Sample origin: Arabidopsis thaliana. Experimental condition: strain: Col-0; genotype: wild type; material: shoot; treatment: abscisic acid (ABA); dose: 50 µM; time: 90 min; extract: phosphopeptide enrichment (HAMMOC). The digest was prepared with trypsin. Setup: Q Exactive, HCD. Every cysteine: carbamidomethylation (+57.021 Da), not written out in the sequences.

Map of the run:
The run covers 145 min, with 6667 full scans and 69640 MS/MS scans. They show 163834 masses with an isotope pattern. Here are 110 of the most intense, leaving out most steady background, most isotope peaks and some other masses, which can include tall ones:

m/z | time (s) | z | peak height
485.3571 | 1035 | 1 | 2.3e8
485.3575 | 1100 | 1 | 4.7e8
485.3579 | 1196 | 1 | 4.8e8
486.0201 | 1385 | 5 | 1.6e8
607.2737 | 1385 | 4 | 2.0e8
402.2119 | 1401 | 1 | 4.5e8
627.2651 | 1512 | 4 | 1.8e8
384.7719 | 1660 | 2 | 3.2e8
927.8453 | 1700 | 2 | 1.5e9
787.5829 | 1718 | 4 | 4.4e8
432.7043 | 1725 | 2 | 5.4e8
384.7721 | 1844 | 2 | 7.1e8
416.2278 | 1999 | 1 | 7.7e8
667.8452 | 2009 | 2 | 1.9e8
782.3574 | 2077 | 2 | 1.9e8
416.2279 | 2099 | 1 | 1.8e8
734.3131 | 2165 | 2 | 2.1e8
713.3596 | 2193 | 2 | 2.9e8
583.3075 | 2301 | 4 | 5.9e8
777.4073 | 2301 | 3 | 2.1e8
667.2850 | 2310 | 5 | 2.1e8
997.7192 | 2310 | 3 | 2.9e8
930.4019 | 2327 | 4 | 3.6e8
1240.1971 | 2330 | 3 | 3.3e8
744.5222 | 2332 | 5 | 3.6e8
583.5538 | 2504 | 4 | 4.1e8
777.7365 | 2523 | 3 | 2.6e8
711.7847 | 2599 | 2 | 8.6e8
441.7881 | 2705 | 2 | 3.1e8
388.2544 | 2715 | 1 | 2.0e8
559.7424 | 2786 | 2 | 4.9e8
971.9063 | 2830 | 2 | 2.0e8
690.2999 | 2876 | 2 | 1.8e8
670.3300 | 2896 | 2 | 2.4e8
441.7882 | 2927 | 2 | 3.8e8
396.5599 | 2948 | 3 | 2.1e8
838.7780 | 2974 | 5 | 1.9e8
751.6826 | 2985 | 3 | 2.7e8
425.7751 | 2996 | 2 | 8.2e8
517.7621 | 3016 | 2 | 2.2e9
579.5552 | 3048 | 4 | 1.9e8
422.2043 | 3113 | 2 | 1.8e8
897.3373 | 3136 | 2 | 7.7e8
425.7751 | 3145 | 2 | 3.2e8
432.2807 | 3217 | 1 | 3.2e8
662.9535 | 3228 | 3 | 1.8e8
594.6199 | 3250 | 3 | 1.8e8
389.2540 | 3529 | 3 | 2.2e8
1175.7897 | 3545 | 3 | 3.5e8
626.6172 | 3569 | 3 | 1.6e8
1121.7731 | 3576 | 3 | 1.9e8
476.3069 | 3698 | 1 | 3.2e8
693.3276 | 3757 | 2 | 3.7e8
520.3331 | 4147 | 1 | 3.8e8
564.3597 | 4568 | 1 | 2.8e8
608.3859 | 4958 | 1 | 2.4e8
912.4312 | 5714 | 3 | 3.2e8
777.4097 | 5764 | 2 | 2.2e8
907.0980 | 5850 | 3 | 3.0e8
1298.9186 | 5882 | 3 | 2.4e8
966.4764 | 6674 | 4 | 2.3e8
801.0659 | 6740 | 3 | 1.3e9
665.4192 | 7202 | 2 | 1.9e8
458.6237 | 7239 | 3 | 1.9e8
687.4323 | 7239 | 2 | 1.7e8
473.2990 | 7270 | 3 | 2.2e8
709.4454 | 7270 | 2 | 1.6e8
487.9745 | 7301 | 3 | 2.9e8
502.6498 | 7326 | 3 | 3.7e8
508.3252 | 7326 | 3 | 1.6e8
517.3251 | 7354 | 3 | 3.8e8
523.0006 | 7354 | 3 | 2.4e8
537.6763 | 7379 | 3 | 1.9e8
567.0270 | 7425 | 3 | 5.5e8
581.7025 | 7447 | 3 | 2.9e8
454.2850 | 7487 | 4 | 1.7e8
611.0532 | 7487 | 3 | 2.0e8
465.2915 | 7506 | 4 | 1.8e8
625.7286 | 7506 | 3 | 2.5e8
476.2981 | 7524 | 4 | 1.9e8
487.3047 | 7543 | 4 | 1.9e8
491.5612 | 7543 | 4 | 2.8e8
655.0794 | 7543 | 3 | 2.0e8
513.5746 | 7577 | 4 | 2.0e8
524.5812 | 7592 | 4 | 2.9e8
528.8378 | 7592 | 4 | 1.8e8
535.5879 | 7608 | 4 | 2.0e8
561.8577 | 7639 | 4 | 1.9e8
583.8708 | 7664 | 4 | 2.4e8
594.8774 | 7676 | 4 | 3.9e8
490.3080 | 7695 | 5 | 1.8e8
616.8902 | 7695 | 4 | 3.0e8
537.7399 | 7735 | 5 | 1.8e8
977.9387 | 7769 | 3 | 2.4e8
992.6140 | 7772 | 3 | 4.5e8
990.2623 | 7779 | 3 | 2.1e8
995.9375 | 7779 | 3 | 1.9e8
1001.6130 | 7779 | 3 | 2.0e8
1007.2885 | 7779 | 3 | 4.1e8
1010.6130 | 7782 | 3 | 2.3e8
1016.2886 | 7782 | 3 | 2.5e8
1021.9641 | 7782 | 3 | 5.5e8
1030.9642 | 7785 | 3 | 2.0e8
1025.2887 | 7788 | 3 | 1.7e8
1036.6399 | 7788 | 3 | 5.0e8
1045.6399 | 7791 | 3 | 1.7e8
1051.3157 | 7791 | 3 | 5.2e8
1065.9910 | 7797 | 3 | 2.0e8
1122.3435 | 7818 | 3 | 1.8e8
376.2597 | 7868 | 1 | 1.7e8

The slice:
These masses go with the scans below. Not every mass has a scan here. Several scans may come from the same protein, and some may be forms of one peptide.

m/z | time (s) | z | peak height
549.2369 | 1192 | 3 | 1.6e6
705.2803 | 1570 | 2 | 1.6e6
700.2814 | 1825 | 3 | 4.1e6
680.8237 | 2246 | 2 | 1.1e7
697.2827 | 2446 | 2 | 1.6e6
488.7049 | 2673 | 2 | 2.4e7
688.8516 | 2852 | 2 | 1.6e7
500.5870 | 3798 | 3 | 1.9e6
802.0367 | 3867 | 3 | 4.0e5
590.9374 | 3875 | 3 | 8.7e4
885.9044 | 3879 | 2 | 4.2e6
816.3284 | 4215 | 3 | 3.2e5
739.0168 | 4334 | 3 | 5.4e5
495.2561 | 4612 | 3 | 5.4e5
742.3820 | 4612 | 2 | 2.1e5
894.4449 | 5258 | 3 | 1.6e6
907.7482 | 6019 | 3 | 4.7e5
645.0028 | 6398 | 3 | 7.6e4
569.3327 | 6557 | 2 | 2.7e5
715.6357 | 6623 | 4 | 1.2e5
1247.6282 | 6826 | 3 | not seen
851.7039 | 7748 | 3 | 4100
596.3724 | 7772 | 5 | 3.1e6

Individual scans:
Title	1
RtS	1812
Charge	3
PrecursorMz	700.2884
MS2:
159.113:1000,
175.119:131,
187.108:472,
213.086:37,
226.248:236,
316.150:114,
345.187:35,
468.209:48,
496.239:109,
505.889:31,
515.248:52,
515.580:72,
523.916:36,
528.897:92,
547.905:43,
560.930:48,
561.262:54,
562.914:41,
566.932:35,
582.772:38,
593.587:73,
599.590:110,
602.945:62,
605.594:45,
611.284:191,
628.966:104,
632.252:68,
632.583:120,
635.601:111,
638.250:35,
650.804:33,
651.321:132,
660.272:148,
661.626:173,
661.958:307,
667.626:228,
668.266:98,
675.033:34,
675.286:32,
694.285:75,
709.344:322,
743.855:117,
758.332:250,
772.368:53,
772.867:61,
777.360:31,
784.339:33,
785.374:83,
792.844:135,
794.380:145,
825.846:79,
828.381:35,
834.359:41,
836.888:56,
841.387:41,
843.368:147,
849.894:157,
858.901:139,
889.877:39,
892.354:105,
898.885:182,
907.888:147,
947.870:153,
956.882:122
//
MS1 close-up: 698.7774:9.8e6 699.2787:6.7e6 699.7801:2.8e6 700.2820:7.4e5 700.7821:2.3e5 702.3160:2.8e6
Assignment: SVETS[Phospho]PVGYQS[Phospho]DKDRDR
P(correct): 99%
Protein: Zinc finger CCCH domain-containing protein 5 (At1g10320, Q9SY74)
Assignments: a2+ (159.113), y1+ (175.119), b2+ (187.108), b3+ (316.150), y5++ (345.187), y9-H3PO4++ (582.772), y10-H3PO4++ (611.284), y15+++ (638.250), y10++ (660.272), prec-H3PO4+++ (667.626), prec-H2O+++ (694.285), y12-H3PO4++ (709.344), y12++ (758.332), y13-H3PO4++ (792.844), y14-H3PO4++ (843.368), y14++ (892.354), y15-H3PO4++ (907.888), y15-H2O++ (947.870), y15++ (956.882)

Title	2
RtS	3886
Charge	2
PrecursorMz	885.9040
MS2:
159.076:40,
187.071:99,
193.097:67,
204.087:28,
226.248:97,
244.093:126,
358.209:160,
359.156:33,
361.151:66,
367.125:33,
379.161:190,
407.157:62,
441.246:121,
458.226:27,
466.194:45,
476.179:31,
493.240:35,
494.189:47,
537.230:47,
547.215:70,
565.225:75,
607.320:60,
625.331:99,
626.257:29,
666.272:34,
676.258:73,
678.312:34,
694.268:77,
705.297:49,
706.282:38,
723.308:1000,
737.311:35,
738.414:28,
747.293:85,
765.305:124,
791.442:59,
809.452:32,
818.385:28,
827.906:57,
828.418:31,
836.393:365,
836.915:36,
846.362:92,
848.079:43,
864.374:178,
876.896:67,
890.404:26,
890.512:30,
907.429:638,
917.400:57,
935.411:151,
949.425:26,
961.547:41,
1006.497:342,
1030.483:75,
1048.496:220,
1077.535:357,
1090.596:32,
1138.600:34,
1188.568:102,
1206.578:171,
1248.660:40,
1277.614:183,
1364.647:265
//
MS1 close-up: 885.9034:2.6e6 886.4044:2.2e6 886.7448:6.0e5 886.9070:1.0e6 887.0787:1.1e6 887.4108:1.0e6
Assignment: GEGYSAEAVALPST[Phospho]PNK
P(correct): 90%
Not ruled out: GEGYSAEAVALPS[Phospho]TPNK, 5%
Too few site-determining ions to place the modification firmly.
Protein: Kinesin-like protein KIN-14A (KIN14A, Q9LX99)
Assignments, assuming the first: a2+ (159.076), b2+ (187.071), b3+ (244.093), y3+ (358.209), internal SAEA (359.156), a4+ (379.161), b4+ (407.157), y4-H3PO4+ (441.246), a5+ (466.194), b5-H2O+ (476.179), b5+ (494.189), a6+ (537.230), b6-H2O+ (547.215), b6+ (565.225), y6-H3PO4+ (625.331), y5+ (626.257), a7+ (666.272), b7-H2O+ (676.258), b7+ (694.268), y6-H2O+ (705.297), y6-NH3+ (706.282), y6+ (723.308), a8+ (737.311), y7-H3PO4+ (738.414), b8-H2O+ (747.293), b8+ (765.305), y8-H3PO4+ (809.452), y7-H2O+ (818.385), y7+ (836.393), prec-H3PO4++ (836.915), b9-H2O+ (846.362), b9+ (864.374), prec-H2O++ (876.896), y8-NH3+ (890.404), y8+ (907.429), b10-H2O+ (917.400), b10+ (935.411), y9+ (1006.497), b11-H2O+ (1030.483), b11+ (1048.496), y10+ (1077.535), y11-H2O+ (1188.568), y11+ (1206.578), y12+ (1277.614), y13+ (1364.647)

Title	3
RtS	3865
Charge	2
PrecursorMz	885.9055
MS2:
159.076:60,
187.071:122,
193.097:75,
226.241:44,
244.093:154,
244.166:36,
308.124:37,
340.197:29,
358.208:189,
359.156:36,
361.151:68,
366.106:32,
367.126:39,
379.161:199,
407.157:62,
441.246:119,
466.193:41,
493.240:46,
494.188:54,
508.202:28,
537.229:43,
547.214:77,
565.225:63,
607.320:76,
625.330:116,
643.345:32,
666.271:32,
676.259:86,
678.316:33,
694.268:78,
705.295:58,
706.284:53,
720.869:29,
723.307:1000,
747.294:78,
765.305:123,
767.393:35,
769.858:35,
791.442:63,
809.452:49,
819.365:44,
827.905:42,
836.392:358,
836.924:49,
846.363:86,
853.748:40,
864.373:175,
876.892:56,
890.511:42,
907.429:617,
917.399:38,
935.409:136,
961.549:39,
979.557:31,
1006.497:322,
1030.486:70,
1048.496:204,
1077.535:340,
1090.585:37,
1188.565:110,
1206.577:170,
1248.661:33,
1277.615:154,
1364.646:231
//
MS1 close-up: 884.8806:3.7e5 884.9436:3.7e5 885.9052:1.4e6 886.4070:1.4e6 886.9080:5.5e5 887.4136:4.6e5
Same precursor as scan 2 and at about the same time. Shared peaks include that scan's y6+, y7+, y8+, y9+, y10+, y11+, y12+ and y13+.
Assignment: GEGYSAEAVALPST[Phospho]PNK
P(correct): 95%
Protein: Kinesin-like protein KIN-14A (KIN14A, Q9LX99)
Assignments: a2+ (159.076), b2+ (187.071), b3+ (244.093), internal GYS (308.124), y3-H2O+ (340.197), y3+ (358.208), internal SAEA (359.156), internal PST[Phospho] (366.106), a4+ (379.161), b4+ (407.157), y4-H3PO4+ (441.246), a5+ (466.193), b5+ (494.188), a6+ (537.229), b6-H2O+ (547.214), b6+ (565.225), y6-H3PO4+ (625.330), a7+ (666.271), b7-H2O+ (676.259), b7+ (694.268), y6-H2O+ (705.295), y6-NH3+ (706.284), y6+ (723.307), b8-H2O+ (747.294), b8+ (765.305), y8-H3PO4+ (809.452), y7-NH3+ (819.365), y7+ (836.392), b9-H2O+ (846.363), b9+ (864.373), prec-H2O++ (876.892), y8+ (907.429), b10-H2O+ (917.399), b10+ (935.409), y10-H3PO4+ (979.557), y9+ (1006.497), b11-H2O+ (1030.486), b11+ (1048.496), y10+ (1077.535), y11-H2O+ (1188.565), y11+ (1206.577), y12+ (1277.615), y13+ (1364.646)

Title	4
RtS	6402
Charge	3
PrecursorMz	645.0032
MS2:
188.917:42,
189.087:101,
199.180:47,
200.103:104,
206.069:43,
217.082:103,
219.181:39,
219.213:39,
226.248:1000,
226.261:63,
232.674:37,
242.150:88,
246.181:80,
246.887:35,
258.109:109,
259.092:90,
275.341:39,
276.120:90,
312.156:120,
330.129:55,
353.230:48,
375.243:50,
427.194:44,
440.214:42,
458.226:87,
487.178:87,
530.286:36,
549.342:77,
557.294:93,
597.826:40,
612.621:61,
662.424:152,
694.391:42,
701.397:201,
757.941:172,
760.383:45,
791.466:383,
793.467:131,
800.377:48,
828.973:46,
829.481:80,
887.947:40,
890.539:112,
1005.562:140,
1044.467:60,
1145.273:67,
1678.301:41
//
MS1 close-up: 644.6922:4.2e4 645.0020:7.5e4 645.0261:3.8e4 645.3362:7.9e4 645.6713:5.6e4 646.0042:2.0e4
Assignment: DTLQVNEQDVELW[Trp->Kynurenin]IVK
P(correct): 90%
Protein: Eukaryotic translation initiation factor 3 subunit M (F14P3.15, Q8W4A0)
Assignments: a2+ (189.087), b2+ (217.082), y2+ (246.181), b3-H2O+ (312.156), b4-H2O+ (440.214), b4+ (458.226), internal NEQD (487.178), y4+ (549.342), b5+ (557.294), y5+ (662.424), y6+ (791.466), b7+ (800.377), y7+ (890.539), y8+ (1005.562)

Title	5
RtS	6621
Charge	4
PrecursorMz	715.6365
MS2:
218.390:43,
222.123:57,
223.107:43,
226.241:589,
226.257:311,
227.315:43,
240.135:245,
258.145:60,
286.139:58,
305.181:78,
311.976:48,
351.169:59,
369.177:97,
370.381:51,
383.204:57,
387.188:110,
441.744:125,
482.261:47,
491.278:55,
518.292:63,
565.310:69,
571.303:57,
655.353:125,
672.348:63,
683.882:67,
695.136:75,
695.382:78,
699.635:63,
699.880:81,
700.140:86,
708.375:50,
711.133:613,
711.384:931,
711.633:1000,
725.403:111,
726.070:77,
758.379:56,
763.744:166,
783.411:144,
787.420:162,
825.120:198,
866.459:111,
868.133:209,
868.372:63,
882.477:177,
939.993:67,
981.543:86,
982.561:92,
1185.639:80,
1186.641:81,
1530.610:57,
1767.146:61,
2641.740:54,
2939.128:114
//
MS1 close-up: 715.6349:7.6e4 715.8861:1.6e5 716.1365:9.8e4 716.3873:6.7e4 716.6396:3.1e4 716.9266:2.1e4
Assignment: EKELAN[Deamidated]GRLAM[Oxidation]LAFLGFVVQHNVTGK
P(correct): 90%
Protein: Chlorophyll a-b binding protein 4, chloroplastic (LHCA4, P27521)
Assignments: b2-H2O+ (240.135), b2+ (258.145), y3+ (305.181), b3-H2O+ (369.177), y7-H2O++ (383.204), b3+ (387.188), y8++ (441.744), b4-H2O+ (482.261), y9++ (491.278), y5+ (518.292), b5+ (571.303), y6+ (655.353), b12++ (672.348), prec-CH4SO++++ (699.635), prec-CH4SO++++ iso1 (699.880), prec-H2O++++ (711.133), prec-NH3++++ (711.384), prec-NH3++++ iso1 (711.633), y20+++ (725.403), y21+++ (763.744), y7+ (783.411), y22+++ (787.420), y23+++ (825.120), b16++ (866.459), y24+++ (868.133), y8+ (882.477), b17++ (939.993), y9+ (981.543), y11+ (1185.639), y11+ iso1 (1186.641)

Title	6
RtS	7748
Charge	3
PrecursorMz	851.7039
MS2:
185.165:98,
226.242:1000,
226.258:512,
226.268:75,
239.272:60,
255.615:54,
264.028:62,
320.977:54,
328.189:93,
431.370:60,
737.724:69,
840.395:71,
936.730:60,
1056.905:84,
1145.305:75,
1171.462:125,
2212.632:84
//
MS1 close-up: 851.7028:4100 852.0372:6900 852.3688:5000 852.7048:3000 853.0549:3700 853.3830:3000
Assignment: unassigned

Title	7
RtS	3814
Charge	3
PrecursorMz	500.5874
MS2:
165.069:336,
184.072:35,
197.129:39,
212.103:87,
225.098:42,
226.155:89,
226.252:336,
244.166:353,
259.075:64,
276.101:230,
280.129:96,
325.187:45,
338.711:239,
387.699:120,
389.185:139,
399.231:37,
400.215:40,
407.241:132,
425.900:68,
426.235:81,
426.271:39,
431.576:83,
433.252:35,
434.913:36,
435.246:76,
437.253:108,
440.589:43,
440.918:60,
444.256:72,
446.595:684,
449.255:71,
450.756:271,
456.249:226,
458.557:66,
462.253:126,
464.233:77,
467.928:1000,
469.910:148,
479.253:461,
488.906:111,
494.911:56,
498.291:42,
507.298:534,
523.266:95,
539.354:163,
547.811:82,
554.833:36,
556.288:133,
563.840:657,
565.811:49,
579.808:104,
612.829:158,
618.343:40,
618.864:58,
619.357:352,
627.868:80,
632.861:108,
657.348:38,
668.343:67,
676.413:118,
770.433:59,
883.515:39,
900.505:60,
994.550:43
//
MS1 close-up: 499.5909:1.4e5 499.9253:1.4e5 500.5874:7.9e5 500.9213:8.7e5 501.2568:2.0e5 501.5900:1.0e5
Assignment: M[Oxidation]QLLSHHLS[Phospho]LPK
P(correct): 99%
Protein: Transcription factor bHLH130 (BHLH130, Q66GR3)
Assignments: b2-CH4SO+ (212.103), internal SH (225.098), y2-H2O+ (226.155), y2+ (244.166), b2-NH3+ (259.075), b2+ (276.101), b3-CH4SO+ (325.187), y6-H3PO4++ (338.711), y6++ (387.699), b3+ (389.185), y7-H3PO4++ (407.241), y4-H3PO4+ (426.271), y8-H3PO4++ (450.756), prec-H3PO4+++ (467.928), prec-CH4SO+++ (479.253), prec-NH3+++ (494.911), y9-H3PO4++ (507.298), b9-H3PO4++ (523.266), y5-H3PO4+ (539.354), y9++ (556.288), y10-H3PO4++ (563.840), b10-H3PO4++ (579.808), y10++ (612.829), y11-H3PO4++ (627.868), y11-NH3++ (668.343), y6-H3PO4+ (676.413), y8-H3PO4+ (900.505)

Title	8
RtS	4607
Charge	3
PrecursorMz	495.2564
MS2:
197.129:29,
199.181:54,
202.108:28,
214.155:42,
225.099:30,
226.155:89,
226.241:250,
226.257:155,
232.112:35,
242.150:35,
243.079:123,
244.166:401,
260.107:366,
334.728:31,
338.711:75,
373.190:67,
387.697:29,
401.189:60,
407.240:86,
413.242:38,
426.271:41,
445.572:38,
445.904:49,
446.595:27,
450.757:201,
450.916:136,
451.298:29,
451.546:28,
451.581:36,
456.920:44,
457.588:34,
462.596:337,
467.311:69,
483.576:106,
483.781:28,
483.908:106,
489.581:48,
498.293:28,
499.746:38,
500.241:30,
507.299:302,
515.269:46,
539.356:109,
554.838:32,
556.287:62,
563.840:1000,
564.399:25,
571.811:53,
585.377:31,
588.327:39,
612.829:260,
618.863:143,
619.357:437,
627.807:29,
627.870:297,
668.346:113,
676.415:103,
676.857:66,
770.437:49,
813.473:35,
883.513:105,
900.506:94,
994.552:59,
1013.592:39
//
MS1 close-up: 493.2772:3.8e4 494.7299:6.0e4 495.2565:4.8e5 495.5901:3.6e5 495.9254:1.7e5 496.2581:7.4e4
Against scan 7, this peptide measures about 15.99 Da lighter. Recurring here: that scan's y2+, y6++, y9++ and y10++. Moved by the same mass: scan 7's b2+ to 260.107, b3+ to 373.190.
Assignment: MQLLSHHLS[Phospho]LPK
P(correct): 99%
Protein: Transcription factor bHLH130 (BHLH130, Q66GR3)
Assignments: internal QL-CO (214.155), internal SH (225.099), y2-H2O+ (226.155), a2+ (232.112), internal QL (242.150), b2-NH3+ (243.079), y2+ (244.166), b2+ (260.107), y6-H3PO4++ (338.711), b3+ (373.190), y6++ (387.697), y7-H3PO4++ (407.240), y4-H3PO4+ (426.271), y8-H3PO4++ (450.757), prec-H3PO4+++ (462.596), prec-NH3+++ (489.581), y8++ (499.746), y9-H3PO4++ (507.299), b9-H3PO4++ (515.269), y5-H3PO4+ (539.356), y9++ (556.287), y10-H3PO4++ (563.840), b10-H3PO4++ (571.811), y10++ (612.829), y11-H3PO4++ (627.870), y11-NH3++ (668.346), y6-H3PO4+ (676.415), y11++ (676.857), y7-H3PO4+ (813.473), y8-H3PO4+ (900.506), y9-H3PO4+ (1013.592)

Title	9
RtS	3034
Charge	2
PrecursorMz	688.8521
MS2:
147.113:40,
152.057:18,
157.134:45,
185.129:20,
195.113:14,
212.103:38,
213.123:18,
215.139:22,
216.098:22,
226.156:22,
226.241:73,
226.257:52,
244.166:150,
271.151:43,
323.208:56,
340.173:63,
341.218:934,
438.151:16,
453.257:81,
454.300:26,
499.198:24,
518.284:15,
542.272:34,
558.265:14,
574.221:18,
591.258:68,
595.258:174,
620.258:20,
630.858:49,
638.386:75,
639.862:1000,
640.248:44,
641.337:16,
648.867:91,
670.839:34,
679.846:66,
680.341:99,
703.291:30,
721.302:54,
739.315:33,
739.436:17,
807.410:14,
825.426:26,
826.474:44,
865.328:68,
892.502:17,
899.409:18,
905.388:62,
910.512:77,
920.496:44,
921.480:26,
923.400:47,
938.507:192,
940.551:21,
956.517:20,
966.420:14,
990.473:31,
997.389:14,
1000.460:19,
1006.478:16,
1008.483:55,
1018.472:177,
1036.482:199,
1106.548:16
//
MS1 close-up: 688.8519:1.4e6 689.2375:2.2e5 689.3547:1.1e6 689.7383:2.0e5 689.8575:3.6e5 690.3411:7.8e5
Assignment: RNS[Phospho]ISTPSLPPK
P(correct): 99%
Protein: Kinesin-like protein KIN-14A (KIN14A, Q9LX99)
Assignments: y1+ (147.113), internal PP (195.113), y2-H2O+ (226.156), y2+ (244.166), b2+ (271.151), y3-H2O+ (323.208), b3-H3PO4+ (340.173), y3+ (341.218), b3+ (438.151), b4-H3PO4+ (453.257), y4+ (454.300), b10-H3PO4++ (518.284), b10-H2O++ (558.265), b5-H2O+ (620.258), y6+ (638.386), prec-H3PO4++ (639.862), b6-H3PO4+ (641.337), prec-H2O++ (679.846), prec-NH3++ (680.341), b6-H2O+ (721.302), b6+ (739.315), y7+ (739.436), b8-H3PO4+ (825.426), y8+ (826.474), b8-H2O+ (905.388), b8+ (923.400), b9-H3PO4+ (938.507), a9+ (1008.483), b9-H2O+ (1018.472), b9+ (1036.482), y10+ (1106.548)

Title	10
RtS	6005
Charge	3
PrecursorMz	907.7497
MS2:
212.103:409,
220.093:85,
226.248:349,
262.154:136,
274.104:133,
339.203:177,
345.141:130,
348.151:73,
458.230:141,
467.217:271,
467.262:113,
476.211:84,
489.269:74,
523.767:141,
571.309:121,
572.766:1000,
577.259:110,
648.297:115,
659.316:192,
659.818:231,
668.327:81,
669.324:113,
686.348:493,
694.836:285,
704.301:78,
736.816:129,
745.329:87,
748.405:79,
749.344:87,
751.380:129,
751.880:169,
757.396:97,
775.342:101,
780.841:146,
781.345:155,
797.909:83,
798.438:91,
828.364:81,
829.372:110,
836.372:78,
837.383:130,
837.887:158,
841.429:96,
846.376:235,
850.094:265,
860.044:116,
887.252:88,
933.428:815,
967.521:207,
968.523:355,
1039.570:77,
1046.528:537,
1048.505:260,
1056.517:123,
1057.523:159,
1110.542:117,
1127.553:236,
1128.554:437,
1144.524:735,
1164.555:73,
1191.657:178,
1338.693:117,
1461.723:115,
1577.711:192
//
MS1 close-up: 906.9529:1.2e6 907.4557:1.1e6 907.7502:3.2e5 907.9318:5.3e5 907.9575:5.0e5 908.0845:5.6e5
Assignment: SDAALLNLEEGSS[Phospho]PIPNPSTAAEDSR
P(correct): 80%
Not ruled out: SDAALLNLEEGS[Phospho]SPIPNPSTAAEDSR, 20%
Too few site-determining ions to place the modification firmly.
Protein: Kinesin-like protein KIN-14A (KIN14A, Q9LX99)
Assignments, assuming the first: y2+ (262.154), b3+ (274.104), b4+ (345.141), b5+ (458.230), y9++ (467.217), b6+ (571.309), y11++ (572.766), y5+ (577.259), y6+ (648.297), b7-NH3+ (668.327), y13-NH3++ (669.324), y7+ (749.344), b8+ (798.438), y8+ (836.372), y9+ (933.428), b10+ (1056.517), b10+ iso1 (1057.523), y11+ (1144.524), b15+ (1577.711)

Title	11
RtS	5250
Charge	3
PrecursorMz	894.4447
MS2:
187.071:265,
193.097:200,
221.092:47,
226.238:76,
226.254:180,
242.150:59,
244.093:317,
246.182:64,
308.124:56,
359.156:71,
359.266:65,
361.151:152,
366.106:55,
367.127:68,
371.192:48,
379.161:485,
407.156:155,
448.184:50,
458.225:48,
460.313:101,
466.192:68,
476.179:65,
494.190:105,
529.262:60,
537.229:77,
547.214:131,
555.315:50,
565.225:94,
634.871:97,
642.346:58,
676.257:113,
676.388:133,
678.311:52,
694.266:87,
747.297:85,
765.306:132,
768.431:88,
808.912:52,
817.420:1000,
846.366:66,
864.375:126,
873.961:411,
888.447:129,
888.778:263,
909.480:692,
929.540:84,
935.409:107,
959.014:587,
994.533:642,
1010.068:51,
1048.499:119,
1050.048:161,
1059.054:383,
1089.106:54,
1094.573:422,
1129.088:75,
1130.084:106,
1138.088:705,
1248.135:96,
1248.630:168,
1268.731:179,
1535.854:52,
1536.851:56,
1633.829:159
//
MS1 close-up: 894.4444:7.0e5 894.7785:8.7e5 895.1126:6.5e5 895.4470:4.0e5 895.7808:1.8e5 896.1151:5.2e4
Against scan 3, the neutral mass is about 910.52 Da heavier. The peaks in common include scan 3's b4+, b5+, b6+, b7+, b8+, b9+, b10+ and b11+. Shifted by that mass: that scan's y3+ to 1268.731 (y12+ here), y6+ to 1633.829 (y15+ here).
Assignment: GEGYSAEAVALPST[Phospho]PNKNNGAITLVK
P(correct): 95%
Protein: Kinesin-like protein KIN-14A (KIN14A, Q9LX99)
Assignments: b2+ (187.071), internal GY-CO (193.097), internal GY (221.092), internal AVA (242.150), b3+ (244.093), y2+ (246.182), internal GYS (308.124), internal SAEA (359.156), y3+ (359.266), internal PST[Phospho] (366.106), internal AEAV (371.192), a4+ (379.161), b4+ (407.156), y4+ (460.313), a5+ (466.192), b5-H2O+ (476.179), b5+ (494.190), a6+ (537.229), b6-H2O+ (547.214), b6+ (565.225), y12++ (634.871), b7-H2O+ (676.257), y13-H3PO4++ (676.388), b7+ (694.266), b8-H2O+ (747.297), b8+ (765.306), y15-H3PO4++ (768.431), y15-NH3++ (808.912), y15++ (817.420), b9-H2O+ (846.366), b9+ (864.375), y16++ (873.961), prec-H2O+++ (888.447), prec-NH3+++ (888.778), y17++ (909.480), y9+ (929.540), b10+ (935.409), y18++ (959.014), y19++ (994.533), y20-H3PO4++ (1010.068), b11+ (1048.499), y20-H2O++ (1050.048), y20++ (1059.054), y22-H3PO4++ (1089.106), y21++ (1094.573), y22-H2O++ (1129.088), y22++ (1138.088), y24++ (1248.135), y24++ iso1 (1248.630), y12+ (1268.731), y15-H3PO4+ (1535.854), y15-H3PO4+ iso1 (1536.851), y15+ (1633.829)

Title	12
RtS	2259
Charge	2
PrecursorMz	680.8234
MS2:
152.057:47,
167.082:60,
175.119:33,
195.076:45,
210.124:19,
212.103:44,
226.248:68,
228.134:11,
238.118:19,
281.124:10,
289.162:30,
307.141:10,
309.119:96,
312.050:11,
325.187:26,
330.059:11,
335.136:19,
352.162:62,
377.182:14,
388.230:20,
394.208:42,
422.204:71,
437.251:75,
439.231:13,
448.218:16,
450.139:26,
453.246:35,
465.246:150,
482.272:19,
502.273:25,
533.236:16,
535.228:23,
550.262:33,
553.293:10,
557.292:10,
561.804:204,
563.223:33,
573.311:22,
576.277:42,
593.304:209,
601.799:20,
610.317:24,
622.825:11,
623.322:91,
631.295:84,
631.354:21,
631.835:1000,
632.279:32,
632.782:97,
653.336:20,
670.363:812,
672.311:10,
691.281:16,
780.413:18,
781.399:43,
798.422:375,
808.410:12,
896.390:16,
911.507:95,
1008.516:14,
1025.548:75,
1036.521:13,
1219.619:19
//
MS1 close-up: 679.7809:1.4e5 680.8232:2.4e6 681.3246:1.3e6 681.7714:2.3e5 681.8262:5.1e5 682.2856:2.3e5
Assignment: AS[Phospho]PNIQPANVNR
P(correct): 99%
Protein: Kinesin-like protein KIN-14A (KIN14A, Q9LX99)
Assignments: y1+ (175.119), internal PN (212.103), internal NI (228.134), b3-H3PO4+ (238.118), y2+ (289.162), internal PNI (325.187), b4-H3PO4+ (352.162), y3+ (388.230), b4+ (450.139), internal PNIQ (453.246), b5-H3PO4+ (465.246), y4+ (502.273), a5+ (535.228), y10-NH3++ (553.293), y10++ (561.804), b5+ (563.223), y5+ (573.311), b6-H3PO4+ (593.304), prec-H3PO4++ (631.835), y6-NH3+ (653.336), y6+ (670.363), prec-NH3++ (672.311), b6+ (691.281), y7-NH3+ (781.399), y7+ (798.422), y8+ (911.507), y9-NH3+ (1008.516), y9+ (1025.548)

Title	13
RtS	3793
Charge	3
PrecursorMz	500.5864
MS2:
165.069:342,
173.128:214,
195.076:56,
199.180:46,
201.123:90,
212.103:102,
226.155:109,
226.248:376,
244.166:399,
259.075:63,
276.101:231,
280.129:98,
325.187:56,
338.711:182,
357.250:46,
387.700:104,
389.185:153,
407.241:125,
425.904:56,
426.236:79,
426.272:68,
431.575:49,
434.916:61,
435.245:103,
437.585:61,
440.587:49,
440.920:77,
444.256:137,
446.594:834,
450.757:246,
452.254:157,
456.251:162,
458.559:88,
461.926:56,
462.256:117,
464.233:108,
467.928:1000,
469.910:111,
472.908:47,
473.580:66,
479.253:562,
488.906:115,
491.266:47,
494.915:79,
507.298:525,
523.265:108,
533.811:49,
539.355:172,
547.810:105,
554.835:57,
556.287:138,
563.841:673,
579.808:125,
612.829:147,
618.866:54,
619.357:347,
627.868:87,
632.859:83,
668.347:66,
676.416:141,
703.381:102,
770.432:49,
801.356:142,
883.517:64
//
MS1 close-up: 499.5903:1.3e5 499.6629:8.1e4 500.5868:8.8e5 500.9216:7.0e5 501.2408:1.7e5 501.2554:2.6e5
Same precursor as scan 7 and at about the same time. The peaks in common include scan 7's b2+, b3+, y2+, y6++, y9++ and y10++.
Assignment: M[Oxidation]QLLSHHLS[Phospho]LPK
P(correct): 99%
Protein: Transcription factor bHLH130 (BHLH130, Q66GR3)
Assignments: internal LS-CO (173.128), internal LS (201.123), b2-CH4SO+ (212.103), y2-H2O+ (226.155), y2+ (244.166), b2-NH3+ (259.075), b2+ (276.101), b3-CH4SO+ (325.187), y6-H3PO4++ (338.711), y3+ (357.250), y6++ (387.700), b3+ (389.185), y7-H3PO4++ (407.241), y4-H3PO4+ (426.272), y8-H3PO4++ (450.757), prec-H3PO4+++ (467.928), prec-CH4SO+++ (479.253), prec-NH3+++ (494.915), y9-H3PO4++ (507.298), b9-H3PO4++ (523.265), y5-H3PO4+ (539.355), y9++ (556.287), y10-H3PO4++ (563.841), b10-H3PO4++ (579.808), y10++ (612.829), y11-H3PO4++ (627.868), y11-NH3++ (668.347), y6-H3PO4+ (676.416)

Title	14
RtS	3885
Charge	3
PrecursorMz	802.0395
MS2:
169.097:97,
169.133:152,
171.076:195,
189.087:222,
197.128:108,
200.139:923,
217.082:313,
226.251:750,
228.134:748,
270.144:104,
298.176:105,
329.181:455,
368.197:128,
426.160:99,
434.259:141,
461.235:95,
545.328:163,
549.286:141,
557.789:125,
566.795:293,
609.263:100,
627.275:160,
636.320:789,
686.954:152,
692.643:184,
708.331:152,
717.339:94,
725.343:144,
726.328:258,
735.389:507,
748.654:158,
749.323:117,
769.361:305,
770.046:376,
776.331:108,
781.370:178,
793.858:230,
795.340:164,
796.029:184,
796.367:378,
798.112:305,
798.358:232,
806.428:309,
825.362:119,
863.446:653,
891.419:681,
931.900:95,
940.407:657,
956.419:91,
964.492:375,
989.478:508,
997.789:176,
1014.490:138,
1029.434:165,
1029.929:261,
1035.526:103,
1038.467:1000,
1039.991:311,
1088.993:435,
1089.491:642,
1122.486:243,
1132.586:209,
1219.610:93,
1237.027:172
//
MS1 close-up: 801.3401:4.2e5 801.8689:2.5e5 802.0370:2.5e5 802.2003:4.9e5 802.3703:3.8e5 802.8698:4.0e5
Assignment: NITPVPETEELS[Phospho]PNRADDQAK
P(correct): 90%
Protein: Polyketide cyclase/dehydrase/lipid transport superfamily protein (At5g06440, A0A5S9Y1X7)
Assignments: a2+ (200.139), b2+ (228.134), internal TPV (298.176), b3+ (329.181), y4+ (461.235), y18+++ (692.643), y19+++ (726.328), prec-H2O+++ (796.029), prec-NH3+++ (796.367), y16-H3PO4++ (891.419), y16-NH3++ (931.900), y16++ (940.407), y18-H3PO4++ (989.478), y9+ (1014.490), y18++ (1038.467), y19++ (1088.993), y19++ iso1 (1089.491)

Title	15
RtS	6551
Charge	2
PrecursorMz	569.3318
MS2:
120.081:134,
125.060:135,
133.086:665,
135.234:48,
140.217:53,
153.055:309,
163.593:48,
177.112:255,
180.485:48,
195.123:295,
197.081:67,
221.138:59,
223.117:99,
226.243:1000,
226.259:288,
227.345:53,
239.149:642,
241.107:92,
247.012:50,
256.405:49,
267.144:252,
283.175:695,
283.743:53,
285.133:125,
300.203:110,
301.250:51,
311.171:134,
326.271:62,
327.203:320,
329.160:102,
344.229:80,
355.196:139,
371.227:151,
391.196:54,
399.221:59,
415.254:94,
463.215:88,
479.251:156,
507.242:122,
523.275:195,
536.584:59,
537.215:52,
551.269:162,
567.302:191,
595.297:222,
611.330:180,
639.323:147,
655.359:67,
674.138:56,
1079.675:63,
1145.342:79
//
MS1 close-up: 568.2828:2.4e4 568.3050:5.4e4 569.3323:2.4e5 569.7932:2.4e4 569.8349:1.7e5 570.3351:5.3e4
Assignment: unidentified

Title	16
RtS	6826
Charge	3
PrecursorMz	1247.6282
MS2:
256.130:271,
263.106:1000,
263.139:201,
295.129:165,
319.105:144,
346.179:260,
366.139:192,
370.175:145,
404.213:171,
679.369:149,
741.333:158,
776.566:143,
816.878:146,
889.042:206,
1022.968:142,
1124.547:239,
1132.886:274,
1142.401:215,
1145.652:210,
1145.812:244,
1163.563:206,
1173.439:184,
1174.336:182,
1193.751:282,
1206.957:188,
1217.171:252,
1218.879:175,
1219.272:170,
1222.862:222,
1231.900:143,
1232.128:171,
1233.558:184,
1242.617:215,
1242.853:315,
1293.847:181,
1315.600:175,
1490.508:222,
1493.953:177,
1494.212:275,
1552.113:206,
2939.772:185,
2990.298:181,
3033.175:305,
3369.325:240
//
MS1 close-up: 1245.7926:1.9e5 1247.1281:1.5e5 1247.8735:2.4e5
Assignment: none found

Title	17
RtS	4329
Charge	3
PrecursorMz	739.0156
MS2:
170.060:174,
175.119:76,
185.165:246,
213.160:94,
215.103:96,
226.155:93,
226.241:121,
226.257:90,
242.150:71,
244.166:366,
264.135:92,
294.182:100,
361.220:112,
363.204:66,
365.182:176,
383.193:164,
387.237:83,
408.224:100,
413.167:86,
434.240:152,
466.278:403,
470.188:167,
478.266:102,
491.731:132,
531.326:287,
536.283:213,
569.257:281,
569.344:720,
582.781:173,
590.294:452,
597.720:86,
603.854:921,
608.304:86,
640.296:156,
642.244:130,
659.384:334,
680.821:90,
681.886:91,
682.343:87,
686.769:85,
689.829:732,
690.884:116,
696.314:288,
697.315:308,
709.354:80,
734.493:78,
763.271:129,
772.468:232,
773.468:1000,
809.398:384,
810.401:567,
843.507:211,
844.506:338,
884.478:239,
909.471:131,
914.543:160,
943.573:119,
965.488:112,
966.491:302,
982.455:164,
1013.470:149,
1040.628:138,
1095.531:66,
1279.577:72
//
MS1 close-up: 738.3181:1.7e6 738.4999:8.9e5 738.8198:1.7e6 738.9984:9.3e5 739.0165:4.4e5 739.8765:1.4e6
Assignment: VTEEGSQASSSS[Phospho]AAAIQGLSVR
P(correct): 15%
Not ruled out: VT[Phospho]EEGSQASSSSAAAIQGLSVR, 15%; VTEEGSQAS[Phospho]SSSAAAIQGLSVR, 15%; VTEEGSQASSS[Phospho]SAAAIQGLSVR, 15%
Too few site-determining ions to place the modification firmly.
Protein: Eukaryotic translation initiation factor 3 subunit M (F14P3.15, Q8W4A0), if the peptide is right
Assignments, assuming the first: y1+ (175.119), y3+ (361.220), y5+ (531.326), y6+ (659.384), y7+ (772.468), y8+ (843.507), y9+ (914.543)

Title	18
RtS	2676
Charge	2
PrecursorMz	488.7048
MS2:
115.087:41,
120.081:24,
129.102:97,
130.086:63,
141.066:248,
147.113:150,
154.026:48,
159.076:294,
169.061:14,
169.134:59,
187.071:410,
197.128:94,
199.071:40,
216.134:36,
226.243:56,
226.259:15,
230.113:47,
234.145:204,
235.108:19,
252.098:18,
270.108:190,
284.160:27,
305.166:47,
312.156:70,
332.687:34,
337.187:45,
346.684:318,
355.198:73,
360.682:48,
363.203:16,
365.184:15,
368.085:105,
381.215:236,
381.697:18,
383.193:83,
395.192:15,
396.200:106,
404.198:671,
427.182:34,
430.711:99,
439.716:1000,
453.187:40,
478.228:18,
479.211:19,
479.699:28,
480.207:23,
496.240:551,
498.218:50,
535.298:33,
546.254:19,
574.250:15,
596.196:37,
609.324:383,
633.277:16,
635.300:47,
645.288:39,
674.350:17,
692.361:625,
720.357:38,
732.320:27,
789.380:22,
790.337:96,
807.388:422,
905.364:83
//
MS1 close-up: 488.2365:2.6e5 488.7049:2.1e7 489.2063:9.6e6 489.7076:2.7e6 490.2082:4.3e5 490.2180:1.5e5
Assignment: ADT[Phospho]LDFSK
P(correct): 99%
Protein: hypothetical protein (AT9943_LOCUS14375, A0A7G2EX61)
Assignments: imm(F) (120.081), y1-H2O+ (129.102), y1-NH3+ (130.086), y1+ (147.113), a2+ (159.076), b2-H2O+ (169.061), b2+ (187.071), y2-H2O+ (216.134), y2+ (234.145), internal FS (235.108), b3-H3PO4+ (270.108), y5++ (305.166), y6-H3PO4++ (346.684), y3-H2O+ (363.203), b3+ (368.085), y3+ (381.215), b4-H3PO4+ (383.193), y7-H3PO4++ (404.198), prec-H3PO4++ (439.716), y7++ (453.187), y4-H2O+ (478.228), y4-NH3+ (479.211), prec-H2O++ (479.699), y4+ (496.240), b5-H3PO4+ (498.218), b5+ (596.196), y5+ (609.324), b6-H3PO4+ (645.288), y6-H3PO4+ (692.361), b7-H3PO4+ (732.320), y6+ (790.337), y7-H3PO4+ (807.388), y7+ (905.364)

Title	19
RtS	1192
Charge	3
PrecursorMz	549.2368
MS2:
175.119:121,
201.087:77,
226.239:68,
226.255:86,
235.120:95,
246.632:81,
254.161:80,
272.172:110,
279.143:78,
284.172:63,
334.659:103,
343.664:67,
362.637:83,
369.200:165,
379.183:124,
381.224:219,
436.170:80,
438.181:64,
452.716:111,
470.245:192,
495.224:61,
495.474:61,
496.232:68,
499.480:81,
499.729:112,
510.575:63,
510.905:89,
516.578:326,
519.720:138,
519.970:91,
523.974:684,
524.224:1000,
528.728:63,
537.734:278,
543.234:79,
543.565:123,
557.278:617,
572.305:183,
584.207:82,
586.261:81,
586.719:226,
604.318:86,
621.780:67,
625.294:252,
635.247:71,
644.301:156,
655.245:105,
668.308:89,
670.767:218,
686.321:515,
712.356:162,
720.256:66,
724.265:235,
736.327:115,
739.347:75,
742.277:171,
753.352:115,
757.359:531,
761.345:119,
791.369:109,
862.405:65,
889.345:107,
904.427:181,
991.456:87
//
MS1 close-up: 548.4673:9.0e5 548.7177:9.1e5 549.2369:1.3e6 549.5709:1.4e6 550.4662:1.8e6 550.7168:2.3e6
Assignment: KS[Phospho]SSNASFAESTGHR
P(correct): 55%
Not ruled out: KSS[Phospho]SNASFAESTGHR, 25%; KSSS[Phospho]NASFAESTGHR, 15%
Too few site-determining ions to place the modification firmly.
Protein: Kinesin-like protein KIN-14A (KIN14A, Q9LX99)
Assignments, assuming the first: y1+ (175.119), internal AE (201.087), y5++ (279.143), y6-H2O++ (334.659), y6++ (343.664), b7-H2O++ (362.637), y3+ (369.200), y7++ (379.183), b8-H2O++ (436.170), y8++ (452.716), y4+ (470.245), y9++ (496.232), prec-H3PO4+++ (516.578), prec-H2O+++ (543.234), prec-NH3+++ (543.565), y5+ (557.278), b5+ (584.207), b7-H3PO4+ (644.301), b6+ (655.245), y6-H2O+ (668.308), y6+ (686.321), b7-H2O+ (724.265), y7-H2O+ (739.347), b7+ (742.277), y7+ (757.359), b8-H3PO4+ (791.369), b9-H3PO4+ (862.405), b8+ (889.345), y8+ (904.427), y9+ (991.456)

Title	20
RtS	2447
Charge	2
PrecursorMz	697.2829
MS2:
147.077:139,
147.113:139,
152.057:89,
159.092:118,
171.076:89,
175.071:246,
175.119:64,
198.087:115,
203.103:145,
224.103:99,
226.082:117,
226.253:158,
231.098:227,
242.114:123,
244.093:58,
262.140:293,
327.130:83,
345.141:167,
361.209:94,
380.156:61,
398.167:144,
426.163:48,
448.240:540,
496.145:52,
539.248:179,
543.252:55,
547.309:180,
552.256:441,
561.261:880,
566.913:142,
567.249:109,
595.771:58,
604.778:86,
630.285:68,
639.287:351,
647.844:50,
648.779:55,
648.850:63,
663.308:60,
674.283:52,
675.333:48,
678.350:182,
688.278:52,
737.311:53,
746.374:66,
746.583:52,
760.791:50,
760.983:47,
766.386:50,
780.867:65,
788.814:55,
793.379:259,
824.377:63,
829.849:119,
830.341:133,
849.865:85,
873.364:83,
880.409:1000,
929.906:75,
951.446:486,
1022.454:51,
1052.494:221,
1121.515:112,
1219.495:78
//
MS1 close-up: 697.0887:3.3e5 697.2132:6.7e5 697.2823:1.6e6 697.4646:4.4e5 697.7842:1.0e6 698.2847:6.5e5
Assignment: SSS[Phospho]TASDMVSVDK
P(correct): 99%
Protein: Transcription factor bHLH130 (BHLH130, Q66GR3)
Assignments: a2+ (147.077), y1+ (147.113), b2+ (175.071), b3-H3PO4+ (244.093), y2+ (262.140), b4-H3PO4+ (345.141), y3+ (361.209), y4+ (448.240), b5-H2O+ (496.145), y5+ (547.309), y11-H3PO4++ (561.261), y12-H3PO4++ (604.778), y6+ (678.350), prec-H2O++ (688.278), y7+ (793.379), y8+ (880.409), y9+ (951.446), y10+ (1052.494), y11-H3PO4+ (1121.515), y11+ (1219.495)

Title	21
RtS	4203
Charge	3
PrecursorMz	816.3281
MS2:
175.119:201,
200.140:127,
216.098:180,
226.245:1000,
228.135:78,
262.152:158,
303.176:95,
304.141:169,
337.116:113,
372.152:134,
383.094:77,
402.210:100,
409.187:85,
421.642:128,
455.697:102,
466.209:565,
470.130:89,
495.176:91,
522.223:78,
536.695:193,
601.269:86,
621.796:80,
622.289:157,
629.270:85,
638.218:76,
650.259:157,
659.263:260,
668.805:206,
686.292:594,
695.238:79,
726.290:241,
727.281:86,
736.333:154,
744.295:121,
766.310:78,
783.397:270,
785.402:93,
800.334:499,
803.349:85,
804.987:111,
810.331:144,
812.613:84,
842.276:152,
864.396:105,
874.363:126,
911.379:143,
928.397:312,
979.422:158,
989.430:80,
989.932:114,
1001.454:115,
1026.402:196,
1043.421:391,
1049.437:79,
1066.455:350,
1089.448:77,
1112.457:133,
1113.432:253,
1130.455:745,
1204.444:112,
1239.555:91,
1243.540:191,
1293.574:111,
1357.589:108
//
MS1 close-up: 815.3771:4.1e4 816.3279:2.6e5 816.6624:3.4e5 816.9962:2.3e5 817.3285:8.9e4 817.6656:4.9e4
Assignment: QSSS[Phospho]PAGM[Oxidation]FTNLSDQNGYGSM[Oxidation]R
P(correct): 60%
Not ruled out: QSS[Phospho]SPAGM[Oxidation]FTNLSDQNGYGSM[Oxidation]R, 30%; QS[Phospho]SSPAGM[Oxidation]FTNLSDQNGYGSM[Oxidation]R, 10%
Too few site-determining ions to place the modification firmly.
Protein: Transcription factor bHLH130 (BHLH130, Q66GR3)
Assignments, assuming the first: y1+ (175.119), internal NL-CO (200.140), b2+ (216.098), internal NL (228.135), b4-H3PO4+ (372.152), y4-CH4SO+ (402.210), y3+ (409.187), y8-H2O++ (455.697), y4+ (466.209), b4+ (470.130), y9++ (522.223), y5+ (629.270), b6+ (638.218), y6+ (686.292), b7+ (695.238), b8-H3PO4+ (744.295), y7+ (800.334), y14++ (803.349), prec-H2O+++ (810.331), b8+ (842.276), y8-CH4SO+ (864.396), y8-NH3+ (911.379), y8+ (928.397), y9-CH4SO+ (979.422), y18++ (989.430), y18++ iso1 (989.932), y9-NH3+ (1026.402), y9+ (1043.421), y10-CH4SO+ (1066.455), y10-H2O+ (1112.457), y10-NH3+ (1113.432), y10+ (1130.455), b11+ (1204.444), y11+ (1243.540), y12+ (1357.589)

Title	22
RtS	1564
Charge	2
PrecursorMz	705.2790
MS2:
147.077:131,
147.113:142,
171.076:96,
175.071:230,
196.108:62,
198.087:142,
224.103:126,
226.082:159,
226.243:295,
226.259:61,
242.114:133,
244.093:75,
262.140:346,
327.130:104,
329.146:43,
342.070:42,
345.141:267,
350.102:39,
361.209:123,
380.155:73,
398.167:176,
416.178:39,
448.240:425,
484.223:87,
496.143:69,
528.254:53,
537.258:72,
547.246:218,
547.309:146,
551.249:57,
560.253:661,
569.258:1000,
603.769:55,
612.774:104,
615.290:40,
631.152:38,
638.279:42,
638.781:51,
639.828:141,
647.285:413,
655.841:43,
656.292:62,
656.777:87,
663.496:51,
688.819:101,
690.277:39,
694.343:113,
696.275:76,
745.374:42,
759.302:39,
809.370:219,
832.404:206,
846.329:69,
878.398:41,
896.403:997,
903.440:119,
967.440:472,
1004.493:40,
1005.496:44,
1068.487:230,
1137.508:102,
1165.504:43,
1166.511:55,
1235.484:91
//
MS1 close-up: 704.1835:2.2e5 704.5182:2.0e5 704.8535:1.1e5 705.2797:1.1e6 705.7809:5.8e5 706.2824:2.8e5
Compared with scan 20, this peptide measures about 15.99 Da heavier. Shared peaks include that scan's b2+, y1+, y2+, y3+, y4+ and y5+. Shifted by that mass: that scan's y6+ to 694.343, y7+ to 809.370, y8+ to 896.403, y9+ to 967.440, y10+ to 1068.487.
Assignment: SSS[Phospho]TASDM[Oxidation]VSVDK
P(correct): 99%
Protein: Transcription factor bHLH130 (BHLH130, Q66GR3)
Assignments: a2+ (147.077), y1+ (147.113), b2+ (175.071), b3-H3PO4+ (244.093), y2+ (262.140), b3+ (342.070), b4-H3PO4+ (345.141), internal SDM[Oxidation] (350.102), y3+ (361.209), b5-H3PO4+ (416.178), y4+ (448.240), y9++ (484.223), b5-H2O+ (496.143), y5+ (547.309), y11-H3PO4++ (569.258), y12-H3PO4++ (612.774), prec-H3PO4++ (656.292), y6+ (694.343), prec-H2O++ (696.275), y7-CH4SO+ (745.374), y7+ (809.370), y8-CH4SO+ (832.404), y8-H2O+ (878.398), y8+ (896.403), y9-CH4SO+ (903.440), y9+ (967.440), y10-CH4SO+ (1004.493), y10-CH4SO+ iso1 (1005.496), y10+ (1068.487), y11-H3PO4+ (1137.508), y11+ (1235.484)

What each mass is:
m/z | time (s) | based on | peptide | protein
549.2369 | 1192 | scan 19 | KS[Phospho]SSNASFAESTGHR (site uncertain) | KIN14A
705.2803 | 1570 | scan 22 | SSS[Phospho]TASDM[Oxidation]VSVDK | BHLH130
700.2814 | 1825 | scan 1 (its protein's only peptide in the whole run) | SVETS[Phospho]PVGYQS[Phospho]DKDRDR | At1g10320 (rests on one peptide)
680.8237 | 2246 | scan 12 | AS[Phospho]PNIQPANVNR | KIN14A
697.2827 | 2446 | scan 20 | SSS[Phospho]TASDMVSVDK | BHLH130
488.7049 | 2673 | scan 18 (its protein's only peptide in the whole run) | ADT[Phospho]LDFSK | hypothetical protein (A0A7G2EX61) (rests on one peptide)
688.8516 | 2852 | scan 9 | RNS[Phospho]ISTPSLPPK | KIN14A
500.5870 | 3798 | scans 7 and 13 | M[Oxidation]QLLSHHLS[Phospho]LPK | BHLH130
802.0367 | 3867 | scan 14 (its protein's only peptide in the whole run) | NITPVPETEELS[Phospho]PNRADDQAK | Polyketide cyclase/dehydrase/lipid transport superfamily protein (A0A5S9Y1X7) (rests on one peptide)
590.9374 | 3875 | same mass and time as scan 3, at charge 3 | GEGYSAEAVALPST[Phospho]PNK | KIN14A
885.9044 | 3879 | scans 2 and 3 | GEGYSAEAVALPST[Phospho]PNK | KIN14A
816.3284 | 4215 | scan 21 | QSSS[Phospho]PAGM[Oxidation]FTNLSDQNGYGSM[Oxidation]R (site uncertain) | BHLH130
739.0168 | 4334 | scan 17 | VTEEGSQASSSS[Phospho]AAAIQGLSVR (only a guess) | F14P3.15, if the peptide is right
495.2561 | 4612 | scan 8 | MQLLSHHLS[Phospho]LPK | BHLH130
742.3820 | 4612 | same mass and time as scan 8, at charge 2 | MQLLSHHLS[Phospho]LPK | BHLH130
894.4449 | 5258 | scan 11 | GEGYSAEAVALPST[Phospho]PNKNNGAITLVK | KIN14A
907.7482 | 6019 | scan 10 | SDAALLNLEEGSS[Phospho]PIPNPSTAAEDSR (site uncertain) | KIN14A
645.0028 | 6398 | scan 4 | DTLQVNEQDVELW[Trp->Kynurenin]IVK | F14P3.15
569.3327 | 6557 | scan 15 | unassigned | -
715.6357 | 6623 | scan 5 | EKELAN[Deamidated]GRLAM[Oxidation]LAFLGFVVQHNVTGK | LHCA4
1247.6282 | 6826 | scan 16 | unassigned | -
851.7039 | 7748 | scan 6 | unassigned | -
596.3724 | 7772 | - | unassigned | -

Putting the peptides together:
- Scans 2, 3, 9, 10, 11, 12 and 19: 6 peptides of Kinesin-like protein KIN-14A (KIN14A, Q9LX99). These scans cover residues 22-36, 44-55, 673-710 and 1038-1063 of its 1273 residues.
- Scans 7, 8, 13, 20, 21 and 22: 3 peptides of Transcription factor bHLH130 (BHLH130, Q66GR3). These scans cover residues 134-155 and 243-267 of its 359 residues.